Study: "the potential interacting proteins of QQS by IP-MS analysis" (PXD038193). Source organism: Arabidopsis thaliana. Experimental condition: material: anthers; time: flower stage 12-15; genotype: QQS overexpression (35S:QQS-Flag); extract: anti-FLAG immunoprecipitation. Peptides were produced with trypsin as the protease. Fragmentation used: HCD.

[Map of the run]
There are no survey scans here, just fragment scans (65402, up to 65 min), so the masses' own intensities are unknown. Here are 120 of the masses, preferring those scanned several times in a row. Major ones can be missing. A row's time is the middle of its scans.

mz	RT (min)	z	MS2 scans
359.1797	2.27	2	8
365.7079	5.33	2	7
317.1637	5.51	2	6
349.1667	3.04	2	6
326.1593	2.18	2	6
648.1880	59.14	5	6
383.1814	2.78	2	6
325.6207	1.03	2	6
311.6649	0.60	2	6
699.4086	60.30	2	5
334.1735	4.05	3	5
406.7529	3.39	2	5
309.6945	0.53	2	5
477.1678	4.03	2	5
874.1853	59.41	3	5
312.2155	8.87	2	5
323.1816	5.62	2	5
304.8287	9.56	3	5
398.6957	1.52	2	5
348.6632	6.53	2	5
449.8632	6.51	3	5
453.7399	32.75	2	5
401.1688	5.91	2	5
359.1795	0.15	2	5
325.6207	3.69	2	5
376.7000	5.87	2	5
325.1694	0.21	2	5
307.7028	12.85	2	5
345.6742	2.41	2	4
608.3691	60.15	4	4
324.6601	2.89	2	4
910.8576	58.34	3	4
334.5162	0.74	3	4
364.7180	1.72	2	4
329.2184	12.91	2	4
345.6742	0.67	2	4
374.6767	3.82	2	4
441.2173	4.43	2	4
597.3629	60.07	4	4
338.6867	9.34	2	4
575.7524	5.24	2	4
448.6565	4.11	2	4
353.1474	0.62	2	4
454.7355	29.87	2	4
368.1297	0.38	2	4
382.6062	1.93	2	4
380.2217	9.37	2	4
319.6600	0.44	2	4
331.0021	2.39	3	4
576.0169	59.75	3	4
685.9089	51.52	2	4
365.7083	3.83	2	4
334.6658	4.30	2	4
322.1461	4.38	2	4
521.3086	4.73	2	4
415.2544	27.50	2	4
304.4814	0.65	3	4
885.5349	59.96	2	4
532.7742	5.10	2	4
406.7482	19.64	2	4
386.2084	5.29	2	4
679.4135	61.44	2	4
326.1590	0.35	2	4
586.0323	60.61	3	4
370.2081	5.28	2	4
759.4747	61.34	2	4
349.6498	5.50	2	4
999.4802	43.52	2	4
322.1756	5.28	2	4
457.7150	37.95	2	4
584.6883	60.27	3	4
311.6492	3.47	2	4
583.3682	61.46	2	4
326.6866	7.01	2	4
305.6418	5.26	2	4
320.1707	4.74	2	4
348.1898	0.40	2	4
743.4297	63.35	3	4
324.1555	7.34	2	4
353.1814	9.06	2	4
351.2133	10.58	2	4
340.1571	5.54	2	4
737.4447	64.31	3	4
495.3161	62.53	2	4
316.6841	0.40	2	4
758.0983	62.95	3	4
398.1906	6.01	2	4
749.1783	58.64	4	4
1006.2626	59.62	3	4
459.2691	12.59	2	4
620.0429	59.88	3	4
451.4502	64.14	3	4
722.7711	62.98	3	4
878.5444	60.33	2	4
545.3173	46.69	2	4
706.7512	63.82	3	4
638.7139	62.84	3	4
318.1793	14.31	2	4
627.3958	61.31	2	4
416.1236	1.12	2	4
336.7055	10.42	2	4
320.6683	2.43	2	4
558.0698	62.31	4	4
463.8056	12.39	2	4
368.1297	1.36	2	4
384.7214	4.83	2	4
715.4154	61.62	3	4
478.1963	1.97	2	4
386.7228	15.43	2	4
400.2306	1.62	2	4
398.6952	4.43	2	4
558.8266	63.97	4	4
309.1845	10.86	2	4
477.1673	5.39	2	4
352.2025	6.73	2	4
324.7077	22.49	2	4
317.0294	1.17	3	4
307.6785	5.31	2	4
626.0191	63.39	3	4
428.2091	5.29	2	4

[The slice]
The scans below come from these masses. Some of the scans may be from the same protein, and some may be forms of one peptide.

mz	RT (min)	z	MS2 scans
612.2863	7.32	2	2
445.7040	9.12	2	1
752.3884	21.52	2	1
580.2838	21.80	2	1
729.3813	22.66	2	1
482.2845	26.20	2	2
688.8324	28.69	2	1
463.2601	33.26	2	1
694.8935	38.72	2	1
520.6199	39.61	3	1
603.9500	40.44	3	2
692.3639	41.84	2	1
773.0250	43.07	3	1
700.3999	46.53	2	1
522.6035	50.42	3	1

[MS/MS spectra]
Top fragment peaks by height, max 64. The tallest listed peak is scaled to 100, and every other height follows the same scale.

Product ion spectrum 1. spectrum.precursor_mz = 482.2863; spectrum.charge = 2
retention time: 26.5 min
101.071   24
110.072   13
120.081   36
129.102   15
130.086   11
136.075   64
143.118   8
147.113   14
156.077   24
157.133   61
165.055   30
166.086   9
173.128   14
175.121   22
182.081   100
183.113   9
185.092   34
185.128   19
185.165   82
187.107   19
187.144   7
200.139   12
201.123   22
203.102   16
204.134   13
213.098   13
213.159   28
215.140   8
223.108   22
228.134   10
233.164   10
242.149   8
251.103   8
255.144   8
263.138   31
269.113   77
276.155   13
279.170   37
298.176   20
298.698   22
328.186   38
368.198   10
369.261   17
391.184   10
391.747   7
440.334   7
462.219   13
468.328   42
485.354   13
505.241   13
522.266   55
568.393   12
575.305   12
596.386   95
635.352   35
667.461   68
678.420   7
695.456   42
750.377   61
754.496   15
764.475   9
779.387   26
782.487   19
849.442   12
Proposed sequence: RVIVQVSY
Probability: 98%
Ions assigned: {"101.071": "imm. Q", "136.075": "imm. Y", "182.081": "y(1)", "251.103": "y(2)-H2O", "269.113": "y(2)", "298.698": "b(5)++", "369.261": "b(3)", "391.747": "b(7)++", "440.334": "a(4)", "468.328": "b(4)", "568.393": "a(5)", "596.386": "b(5)", "667.461": "a(6)", "695.456": "b(6)", "754.496": "a(7)", "764.475": "b(7)-H2O", "782.487": "b(7)"}

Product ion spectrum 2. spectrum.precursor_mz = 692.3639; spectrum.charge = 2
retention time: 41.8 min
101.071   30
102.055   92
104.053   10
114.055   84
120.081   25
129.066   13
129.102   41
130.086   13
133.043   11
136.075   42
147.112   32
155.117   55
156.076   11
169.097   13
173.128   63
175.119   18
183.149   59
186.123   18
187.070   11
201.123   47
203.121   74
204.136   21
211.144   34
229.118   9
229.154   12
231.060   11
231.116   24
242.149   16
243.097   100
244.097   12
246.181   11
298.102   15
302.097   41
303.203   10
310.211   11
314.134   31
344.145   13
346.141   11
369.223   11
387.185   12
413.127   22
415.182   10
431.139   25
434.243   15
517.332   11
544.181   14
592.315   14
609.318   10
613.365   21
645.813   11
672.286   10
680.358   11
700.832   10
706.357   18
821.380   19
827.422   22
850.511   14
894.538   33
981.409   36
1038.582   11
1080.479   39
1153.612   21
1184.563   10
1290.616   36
Proposed sequence: VMDSTGYLTLVGK
Probability: 99%
Ions assigned: {"104.053": "imm. M", "129.102": "y(1)-H2O", "130.086": "y(1)-NH3", "136.075": "imm. Y", "147.112": "y(1)", "186.123": "y(2)-H2O", "203.121": "a(2)", "204.136": "y(2)", "231.116": "b(2)", "303.203": "y(3)", "346.141": "b(3)", "517.332": "y(5)", "850.511": "y(8)", "1038.582": "y(10)", "1153.612": "y(11)"}

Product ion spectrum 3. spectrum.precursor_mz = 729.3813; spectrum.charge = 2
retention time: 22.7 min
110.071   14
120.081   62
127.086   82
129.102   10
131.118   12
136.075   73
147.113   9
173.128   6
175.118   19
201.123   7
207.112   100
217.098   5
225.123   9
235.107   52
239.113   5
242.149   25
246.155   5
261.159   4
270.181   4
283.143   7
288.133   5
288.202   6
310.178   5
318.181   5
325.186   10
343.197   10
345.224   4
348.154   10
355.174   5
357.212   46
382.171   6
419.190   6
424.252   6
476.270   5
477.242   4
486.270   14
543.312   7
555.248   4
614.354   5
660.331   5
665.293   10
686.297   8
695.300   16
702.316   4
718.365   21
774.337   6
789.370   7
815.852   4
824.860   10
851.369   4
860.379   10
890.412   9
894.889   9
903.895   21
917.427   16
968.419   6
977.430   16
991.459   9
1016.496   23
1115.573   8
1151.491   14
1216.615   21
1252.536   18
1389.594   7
Proposed sequence: LQTVVQENEELR
Probability: 99%
Ions assigned: {"175.118": "y(1)", "225.123": "b(2)-NH3", "242.149": "b(2)", "288.202": "y(2)", "325.186": "b(3)-H2O", "343.197": "b(3)", "424.252": "b(4)-H2O", "660.331": "y(5)", "789.370": "y(6)", "917.427": "y(7)", "1016.496": "y(8)", "1115.573": "y(9)", "1216.615": "y(10)"}
Likely also present: AYFSATSAHTC(+57.02)TGDGNAMVAR, 3+, precursor 729.99. Ions: b(2) 235.107, y(2) 246.155, y(3) 345.224, y(7) 718.365, y(9) 890.412, y(10) 991.459, y(11) 1151.491, y(12) 1252.536, y(13) 1389.594

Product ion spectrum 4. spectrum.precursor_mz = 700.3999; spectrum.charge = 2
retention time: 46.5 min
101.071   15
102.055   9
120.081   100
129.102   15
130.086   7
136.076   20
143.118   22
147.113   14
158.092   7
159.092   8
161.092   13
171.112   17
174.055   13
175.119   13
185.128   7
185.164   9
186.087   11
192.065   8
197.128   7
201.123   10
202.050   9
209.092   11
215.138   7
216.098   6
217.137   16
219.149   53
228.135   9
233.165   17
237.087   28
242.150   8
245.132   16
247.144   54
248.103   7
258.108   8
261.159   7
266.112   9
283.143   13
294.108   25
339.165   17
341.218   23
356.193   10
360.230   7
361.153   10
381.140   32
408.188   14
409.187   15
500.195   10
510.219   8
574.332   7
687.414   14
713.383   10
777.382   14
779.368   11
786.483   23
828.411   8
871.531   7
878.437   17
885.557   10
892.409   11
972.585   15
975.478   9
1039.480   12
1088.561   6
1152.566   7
Proposed sequence: GIADASVVIQSAIR
Probability: 99%
Ions assigned: {"101.071": "imm. Q", "143.118": "a(2)", "158.092": "y(1)-NH3", "171.112": "b(2)", "175.119": "y(1)", "242.150": "b(3)", "339.165": "b(4)-H2O", "574.332": "y(5)", "687.414": "y(6)", "713.383": "b(8)", "786.483": "y(7)", "885.557": "y(8)", "972.585": "y(9)"}
Likely also present: FVIFDGPITM(+15.99)DK, 2+, precursor 699.85. Ions: y(1) 147.113, b(2) 247.144, b(3) 360.230, y(4) 510.219, y(7) 777.382, y(8) 892.409, y(9) 1039.480, y(10) 1152.566

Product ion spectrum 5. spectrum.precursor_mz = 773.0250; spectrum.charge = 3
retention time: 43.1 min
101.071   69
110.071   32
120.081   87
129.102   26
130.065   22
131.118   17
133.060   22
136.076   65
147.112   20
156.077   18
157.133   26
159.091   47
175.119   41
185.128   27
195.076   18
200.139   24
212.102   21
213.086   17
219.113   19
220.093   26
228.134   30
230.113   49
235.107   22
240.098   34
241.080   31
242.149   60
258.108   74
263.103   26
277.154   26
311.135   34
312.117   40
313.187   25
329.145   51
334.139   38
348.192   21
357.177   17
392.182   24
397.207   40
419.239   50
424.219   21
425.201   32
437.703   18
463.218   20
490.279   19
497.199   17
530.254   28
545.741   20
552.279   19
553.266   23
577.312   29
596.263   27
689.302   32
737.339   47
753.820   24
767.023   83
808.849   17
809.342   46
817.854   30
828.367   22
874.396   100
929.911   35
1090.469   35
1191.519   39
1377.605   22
Proposed sequence: QEALQLQEWTSEHC(+57.02)SAPFR
Probability: 99%
Ions assigned: {"101.071": "a(1)", "110.071": "imm. H", "120.081": "imm. F", "157.133": "int AL-CO", "159.091": "imm. W", "175.119": "y(1)", "185.128": "int AL", "230.113": "a(2)", "240.098": "b(2)-H2O", "241.080": "b(2)-NH3", "242.149": "int LQ", "258.108": "b(2)", "311.135": "b(3)-H2O", "312.117": "b(3)-NH3", "313.187": "int ALQ", "329.145": "b(3)", "419.239": "y(3)", "424.219": "b(4)-H2O", "425.201": "b(4)-NH3", "437.703": "y(7)++", "490.279": "y(4)", "545.741": "y(9)++", "552.279": "b(5)-H2O", "553.266": "b(5)-NH3", "577.312": "y(5)", "596.263": "y(10)++", "689.302": "y(11)++", "737.339": "y(6)", "753.820": "y(12)++", "767.023": "prec-H2O+++", "808.849": "y(13)-H2O++", "809.342": "y(13)-NH3++", "817.854": "y(13)++", "874.396": "y(7)", "929.911": "y(15)-NH3++", "1090.469": "y(9)", "1191.519": "y(10)", "1377.605": "y(11)"}

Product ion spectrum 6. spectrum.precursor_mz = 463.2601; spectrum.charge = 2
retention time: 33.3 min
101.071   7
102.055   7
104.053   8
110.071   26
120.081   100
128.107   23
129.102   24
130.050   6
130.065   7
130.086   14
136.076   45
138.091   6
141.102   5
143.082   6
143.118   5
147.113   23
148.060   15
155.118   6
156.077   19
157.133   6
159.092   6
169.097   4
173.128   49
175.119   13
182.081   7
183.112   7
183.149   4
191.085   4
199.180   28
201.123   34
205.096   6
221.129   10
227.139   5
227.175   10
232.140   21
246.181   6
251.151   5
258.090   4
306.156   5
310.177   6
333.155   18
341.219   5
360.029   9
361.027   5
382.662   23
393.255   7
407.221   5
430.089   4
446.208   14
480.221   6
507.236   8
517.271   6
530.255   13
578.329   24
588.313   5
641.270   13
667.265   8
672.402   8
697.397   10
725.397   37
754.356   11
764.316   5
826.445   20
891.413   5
Proposed sequence: VTFGQFVK
Probability: 99%
Ions assigned: {"101.071": "imm. Q", "120.081": "imm. F", "129.102": "y(1)-H2O", "130.086": "y(1)-NH3", "147.113": "y(1)", "173.128": "a(2)", "183.112": "b(2)-H2O", "201.123": "b(2)", "246.181": "y(2)", "333.155": "int FGQ", "480.221": "int FGQF", "578.329": "y(5)", "725.397": "y(6)", "826.445": "y(7)"}

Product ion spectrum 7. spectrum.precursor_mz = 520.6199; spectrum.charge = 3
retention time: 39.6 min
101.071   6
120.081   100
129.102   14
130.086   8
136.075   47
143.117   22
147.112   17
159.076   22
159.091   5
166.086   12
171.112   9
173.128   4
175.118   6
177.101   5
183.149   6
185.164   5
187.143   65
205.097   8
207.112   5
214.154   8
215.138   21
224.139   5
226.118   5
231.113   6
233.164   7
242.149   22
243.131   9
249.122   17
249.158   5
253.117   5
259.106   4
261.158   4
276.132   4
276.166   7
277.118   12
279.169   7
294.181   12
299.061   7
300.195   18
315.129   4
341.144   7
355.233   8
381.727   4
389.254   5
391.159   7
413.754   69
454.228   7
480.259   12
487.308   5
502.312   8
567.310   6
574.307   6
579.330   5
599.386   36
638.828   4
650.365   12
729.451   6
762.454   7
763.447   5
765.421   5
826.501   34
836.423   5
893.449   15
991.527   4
Proposed sequence: AVLEGVEFLDKPSR
Probability: 90%
Ions assigned: {"120.081": "imm. F", "143.117": "a(2)", "171.112": "b(2)", "175.118": "y(1)", "574.307": "y(10)++", "638.828": "y(11)++"}

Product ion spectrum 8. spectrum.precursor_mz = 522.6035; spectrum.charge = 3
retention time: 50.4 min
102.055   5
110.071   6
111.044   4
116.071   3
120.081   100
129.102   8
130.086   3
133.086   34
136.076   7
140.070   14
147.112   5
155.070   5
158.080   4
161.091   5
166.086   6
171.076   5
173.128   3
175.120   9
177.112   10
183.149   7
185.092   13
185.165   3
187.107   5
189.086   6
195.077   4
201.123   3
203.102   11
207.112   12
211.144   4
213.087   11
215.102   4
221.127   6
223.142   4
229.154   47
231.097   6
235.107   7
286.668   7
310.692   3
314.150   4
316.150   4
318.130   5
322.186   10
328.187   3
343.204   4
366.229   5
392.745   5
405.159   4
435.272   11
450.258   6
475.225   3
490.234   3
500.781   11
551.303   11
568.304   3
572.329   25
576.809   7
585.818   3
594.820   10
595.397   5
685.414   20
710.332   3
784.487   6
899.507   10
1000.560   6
Proposed sequence: ETFSTTDVLHIFR
Probability: 99%
Ions assigned: {"102.055": "a(1)", "110.071": "imm. H", "120.081": "imm. F", "161.091": "int ST-CO", "171.076": "int ST-H2O", "175.120": "y(1)", "187.107": "int DV-CO", "189.086": "int ST", "203.102": "a(2)", "207.112": "int FS-CO", "213.087": "b(2)-H2O", "215.102": "int DV", "231.097": "b(2)", "235.107": "int FS", "286.668": "y(4)++", "316.150": "int TDV", "318.130": "int TTD", "322.186": "y(2)", "328.187": "int DVL", "392.745": "y(6)++", "405.159": "int STTD", "435.272": "y(3)", "450.258": "y(7)++", "500.781": "y(8)++", "551.303": "y(9)++", "572.329": "y(4)", "585.818": "y(10)-H2O++", "594.820": "y(10)++", "685.414": "y(5)", "784.487": "y(6)", "899.507": "y(7)", "1000.560": "y(8)"}

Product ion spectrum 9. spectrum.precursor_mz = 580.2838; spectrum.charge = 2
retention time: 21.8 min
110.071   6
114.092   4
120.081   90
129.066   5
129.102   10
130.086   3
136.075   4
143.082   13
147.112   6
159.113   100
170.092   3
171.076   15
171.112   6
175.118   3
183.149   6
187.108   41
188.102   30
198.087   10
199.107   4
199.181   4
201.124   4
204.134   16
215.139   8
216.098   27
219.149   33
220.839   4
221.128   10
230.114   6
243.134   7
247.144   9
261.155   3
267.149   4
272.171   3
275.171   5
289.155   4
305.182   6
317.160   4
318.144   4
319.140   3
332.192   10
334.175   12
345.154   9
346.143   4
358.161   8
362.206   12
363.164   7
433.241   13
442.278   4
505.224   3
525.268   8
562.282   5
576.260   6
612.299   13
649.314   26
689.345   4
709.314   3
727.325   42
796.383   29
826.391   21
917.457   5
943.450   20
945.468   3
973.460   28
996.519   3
Proposed sequence: SVFVDSYGTGK
Probability: 99%
Ions assigned: {"120.081": "imm. F", "129.102": "y(1)-H2O", "130.086": "y(1)-NH3", "136.075": "imm. Y", "147.112": "y(1)", "159.113": "a(2)", "187.108": "b(2)", "198.087": "int GTG-H2O", "204.134": "y(2)", "216.098": "int GTG", "219.149": "int VF-CO", "247.144": "int VF", "305.182": "y(3)", "334.175": "b(3)", "362.206": "y(4)", "433.241": "b(4)", "525.268": "y(5)", "612.299": "y(6)", "709.314": "y(7)-H2O", "727.325": "y(7)", "826.391": "y(8)", "973.460": "y(9)"}

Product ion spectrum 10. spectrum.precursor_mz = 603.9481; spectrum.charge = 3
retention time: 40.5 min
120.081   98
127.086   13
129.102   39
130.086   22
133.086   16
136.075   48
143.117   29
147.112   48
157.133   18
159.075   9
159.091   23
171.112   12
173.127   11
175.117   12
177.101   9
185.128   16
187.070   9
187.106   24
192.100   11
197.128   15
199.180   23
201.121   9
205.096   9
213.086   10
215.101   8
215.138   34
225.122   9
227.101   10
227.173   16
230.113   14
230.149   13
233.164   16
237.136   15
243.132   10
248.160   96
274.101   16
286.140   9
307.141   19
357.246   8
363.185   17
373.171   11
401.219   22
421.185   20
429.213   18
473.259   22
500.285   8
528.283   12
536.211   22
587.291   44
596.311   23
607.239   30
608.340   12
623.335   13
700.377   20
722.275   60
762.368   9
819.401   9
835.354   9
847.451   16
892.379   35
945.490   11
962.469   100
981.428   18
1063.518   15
Proposed sequence: EIGFVSADVGLDADNC(+57.02)K
Probability: 99%
Ions assigned: {"120.081": "imm. F", "129.102": "y(1)-H2O", "130.086": "y(1)-NH3", "147.112": "y(1)", "215.138": "a(2)", "225.122": "b(2)-H2O", "243.132": "b(2)", "274.101": "int SAD", "286.140": "int ADV", "307.141": "y(2)", "373.171": "int VSAD", "421.185": "y(3)", "429.213": "b(4)-H2O", "528.283": "b(5)-H2O", "536.211": "y(4)", "607.239": "y(5)", "722.275": "y(6)", "835.354": "y(7)", "892.379": "y(8)"}

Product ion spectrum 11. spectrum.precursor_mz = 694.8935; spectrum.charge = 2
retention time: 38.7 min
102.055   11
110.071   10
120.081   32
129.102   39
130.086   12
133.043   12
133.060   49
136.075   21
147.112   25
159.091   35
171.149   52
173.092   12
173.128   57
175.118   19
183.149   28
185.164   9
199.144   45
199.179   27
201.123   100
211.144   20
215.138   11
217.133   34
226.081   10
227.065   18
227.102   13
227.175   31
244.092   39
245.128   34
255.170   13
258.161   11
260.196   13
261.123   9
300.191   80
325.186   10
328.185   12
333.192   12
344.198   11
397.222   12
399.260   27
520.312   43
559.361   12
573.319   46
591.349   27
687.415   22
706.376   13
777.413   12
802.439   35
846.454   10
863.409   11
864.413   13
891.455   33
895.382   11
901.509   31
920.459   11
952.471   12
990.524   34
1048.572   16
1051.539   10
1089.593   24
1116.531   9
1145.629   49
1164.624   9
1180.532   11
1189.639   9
Proposed sequence: SLVVVNADAPYIK
Probability: 99%
Ions assigned: {"129.102": "y(1)-H2O", "130.086": "y(1)-NH3", "136.075": "imm. Y", "147.112": "y(1)", "173.128": "a(2)", "201.123": "b(2)", "260.196": "y(2)", "300.191": "b(3)", "399.260": "b(4)", "520.312": "y(4)", "591.349": "y(5)", "706.376": "y(6)", "777.413": "y(7)", "891.455": "y(8)", "990.524": "y(9)", "1089.593": "y(10)"}
Likely also present: DQPFVDQGLLTR, 2+, precursor 694.86. Ions: y(1) 175.118, b(2) 244.092, y(6) 687.415, y(7) 802.439, y(8) 901.509, y(9) 1048.572, y(10) 1145.629

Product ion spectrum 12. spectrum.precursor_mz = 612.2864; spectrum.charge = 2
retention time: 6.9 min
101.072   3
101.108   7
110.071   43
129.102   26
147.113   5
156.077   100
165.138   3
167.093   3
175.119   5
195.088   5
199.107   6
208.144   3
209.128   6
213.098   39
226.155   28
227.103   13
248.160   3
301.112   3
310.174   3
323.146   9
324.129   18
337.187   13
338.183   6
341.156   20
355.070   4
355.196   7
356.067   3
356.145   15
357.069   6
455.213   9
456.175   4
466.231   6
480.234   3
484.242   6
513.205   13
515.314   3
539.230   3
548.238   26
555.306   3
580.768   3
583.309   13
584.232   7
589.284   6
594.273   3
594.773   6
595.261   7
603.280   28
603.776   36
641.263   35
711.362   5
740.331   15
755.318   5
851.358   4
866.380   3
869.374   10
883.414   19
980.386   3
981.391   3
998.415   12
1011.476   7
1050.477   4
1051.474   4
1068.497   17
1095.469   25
Proposed sequence: KPEEVGAGDQGH
Probability: 99%
Ions assigned: {"101.072": "imm. Q", "101.108": "a(1)", "110.071": "imm. H", "156.077": "y(1)", "195.088": "y(2)-H2O", "199.107": "int PE-CO", "208.144": "b(2)-H2O", "209.128": "b(2)-NH3", "213.098": "y(2)", "226.155": "b(2)", "227.103": "int PE", "301.112": "int GDQ", "323.146": "y(3)-H2O", "324.129": "y(3)-NH3", "337.187": "b(3)-H2O", "341.156": "y(3)", "355.196": "b(3)", "356.145": "int PEE", "455.213": "int PEEV", "466.231": "b(4)-H2O", "484.242": "b(4)", "513.205": "y(5)", "539.230": "y(11)-H2O++", "548.238": "y(11)++", "583.309": "b(5)", "603.280": "prec-H2O++", "603.776": "prec-NH3++", "641.263": "y(7)", "711.362": "b(7)", "740.331": "y(8)", "851.358": "y(9)-H2O", "866.380": "b(9)-NH3", "869.374": "y(9)", "883.414": "b(9)", "981.391": "y(10)-NH3", "998.415": "y(10)", "1011.476": "b(10)", "1050.477": "b(11)-H2O", "1051.474": "b(11)-NH3", "1068.497": "b(11)", "1095.469": "y(11)"}

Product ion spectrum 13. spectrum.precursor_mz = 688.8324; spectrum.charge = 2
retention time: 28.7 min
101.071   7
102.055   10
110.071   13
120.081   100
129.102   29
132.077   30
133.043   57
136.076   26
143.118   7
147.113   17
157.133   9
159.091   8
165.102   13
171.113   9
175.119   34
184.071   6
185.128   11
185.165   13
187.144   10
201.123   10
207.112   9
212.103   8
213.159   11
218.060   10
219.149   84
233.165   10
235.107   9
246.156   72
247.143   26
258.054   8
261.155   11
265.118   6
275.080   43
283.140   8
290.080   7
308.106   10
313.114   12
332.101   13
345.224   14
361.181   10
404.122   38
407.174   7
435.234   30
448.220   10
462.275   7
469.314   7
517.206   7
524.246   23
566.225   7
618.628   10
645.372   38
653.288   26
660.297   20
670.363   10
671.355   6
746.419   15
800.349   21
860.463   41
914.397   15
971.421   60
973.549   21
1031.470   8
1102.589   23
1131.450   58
Proposed sequence: NC(+57.02)EINTPLPYR
Probability: 99%
Ions assigned: {"102.055": "imm. E", "133.043": "imm. C(cam)", "136.076": "imm. Y", "175.119": "y(1)", "258.054": "b(2)-NH3", "275.080": "b(2)", "404.122": "b(3)", "435.234": "y(3)", "517.206": "b(4)", "645.372": "y(5)", "746.419": "y(6)", "860.463": "y(7)", "973.549": "y(8)", "1102.589": "y(9)"}

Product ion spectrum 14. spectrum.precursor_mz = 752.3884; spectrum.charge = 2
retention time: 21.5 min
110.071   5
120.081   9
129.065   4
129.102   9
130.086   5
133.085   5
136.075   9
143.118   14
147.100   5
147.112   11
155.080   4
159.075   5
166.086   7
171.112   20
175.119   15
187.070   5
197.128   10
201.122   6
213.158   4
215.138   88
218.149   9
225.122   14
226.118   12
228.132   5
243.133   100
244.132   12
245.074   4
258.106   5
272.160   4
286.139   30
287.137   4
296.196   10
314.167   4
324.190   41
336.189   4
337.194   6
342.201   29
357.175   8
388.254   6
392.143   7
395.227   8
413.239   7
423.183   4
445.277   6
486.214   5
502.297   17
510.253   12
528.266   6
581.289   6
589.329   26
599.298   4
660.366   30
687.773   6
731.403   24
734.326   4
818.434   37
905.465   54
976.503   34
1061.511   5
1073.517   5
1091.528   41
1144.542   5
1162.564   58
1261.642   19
Proposed sequence: EIVADASSAASGGGLAK
Probability: 99%
Ions assigned: {"129.102": "y(1)-H2O", "130.086": "y(1)-NH3", "143.118": "int VA-CO", "147.112": "y(1)", "159.075": "int AS", "171.112": "int VA", "187.070": "int AD", "201.122": "y(2)-NH3", "213.158": "int IV", "215.138": "a(2)", "218.149": "y(2)", "225.122": "b(2)-H2O", "228.132": "int GGL", "243.133": "b(2)", "258.106": "int ADA", "286.139": "int VAD", "324.190": "b(3)-H2O", "342.201": "b(3)", "357.175": "int VADA", "388.254": "y(4)", "395.227": "b(4)-H2O", "413.239": "b(4)", "445.277": "y(5)", "502.297": "y(6)", "510.253": "b(5)-H2O", "528.266": "b(5)", "581.289": "b(6)-H2O", "589.329": "y(7)", "599.298": "b(6)", "660.366": "y(8)", "731.403": "y(9)", "818.434": "y(10)", "905.465": "y(11)", "976.503": "y(12)", "1073.517": "y(13)-H2O", "1091.528": "y(13)", "1162.564": "y(14)", "1261.642": "y(15)"}

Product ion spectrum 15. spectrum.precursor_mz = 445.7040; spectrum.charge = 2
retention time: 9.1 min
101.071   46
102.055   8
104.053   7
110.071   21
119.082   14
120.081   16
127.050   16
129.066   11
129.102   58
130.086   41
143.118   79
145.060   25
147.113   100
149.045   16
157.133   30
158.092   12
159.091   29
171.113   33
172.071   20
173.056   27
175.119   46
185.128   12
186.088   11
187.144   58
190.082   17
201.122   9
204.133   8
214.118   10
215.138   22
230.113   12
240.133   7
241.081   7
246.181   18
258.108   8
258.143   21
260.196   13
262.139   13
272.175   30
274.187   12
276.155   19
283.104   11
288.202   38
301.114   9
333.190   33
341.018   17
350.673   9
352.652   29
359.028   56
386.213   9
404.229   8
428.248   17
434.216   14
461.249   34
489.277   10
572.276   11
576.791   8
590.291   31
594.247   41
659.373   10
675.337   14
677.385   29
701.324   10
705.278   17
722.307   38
Proposed sequence: DGQEGAWK
Probability: 99%
Ions assigned: {"101.071": "imm. Q", "102.055": "imm. E", "129.102": "y(1)-H2O", "130.086": "y(1)-NH3", "145.060": "a(2)", "147.113": "y(1)", "159.091": "imm. W", "173.056": "b(2)", "258.108": "int EGA", "283.104": "b(3)-H2O", "301.114": "b(3)", "333.190": "y(2)", "350.673": "y(6)-H2O++", "404.229": "y(3)", "461.249": "y(4)", "572.276": "y(5)-H2O", "590.291": "y(5)", "701.324": "y(6)-NH3"}

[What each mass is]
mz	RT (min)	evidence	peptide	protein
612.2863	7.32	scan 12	KPEEVGAGDQGH	METK4
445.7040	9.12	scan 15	DGQEGAWK	non-specific serine/threonine protein kinase (A0A178UQ32)
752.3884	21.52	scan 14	EIVADASSAASGGGLAK	non-specific serine/threonine protein kinase (A0A178UQ32)
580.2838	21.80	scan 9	SVFVDSYGTGK	METK4
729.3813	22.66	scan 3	LQTVVQENEELR	At1g65010 (or a close relative)
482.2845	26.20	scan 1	RVIVQVSY	METK4
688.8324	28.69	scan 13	NC(+57.02)EINTPLPYR	At1g23960
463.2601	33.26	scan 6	VTFGQFVK	THO2
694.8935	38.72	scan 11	SLVVVNADAPYIK	THO2
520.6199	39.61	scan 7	AVLEGVEFLDKPSR	THO2
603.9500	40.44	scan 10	EIGFVSADVGLDADNC(+57.02)K	METK4
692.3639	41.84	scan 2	VMDSTGYLTLVGK	At1g23960
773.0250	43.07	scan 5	QEALQLQEWTSEHC(+57.02)SAPFR	non-specific serine/threonine protein kinase (A0A178UQ32)
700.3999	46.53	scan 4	GIADASVVIQSAIR	VIII-1
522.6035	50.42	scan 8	ETFSTTDVLHIFR	non-specific serine/threonine protein kinase (A0A178UQ32)

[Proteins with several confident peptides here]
- Scans 1, 9, 10 and 12: 4 peptides of S-adenosylmethionine synthase 4 (METK4, Q9LUT2). These scans cover residues 75-91, 114-125, 301-308 and 317-327 of its 393 residues.
- Scans 2 and 13: 2 peptides of UPF0725 protein At1g23960 (At1g23960, Q8RXM6). These scans cover residues 45-55 and 278-290 of its 302 residues.
- Scans 5, 8, 14 and 15: 4 peptides of non-specific serine/threonine protein kinase (At5g08160, A0A178UQ32). These scans cover residues 47-63, 121-128, 155-167 and 224-242 of its 347 residues.
- Scans 6, 7 and 11: 3 peptides of THO complex subunit 2 (THO2, F4IAT2). These scans cover residues 57-70, 777-789 and 1124-1131 of its 1823 residues.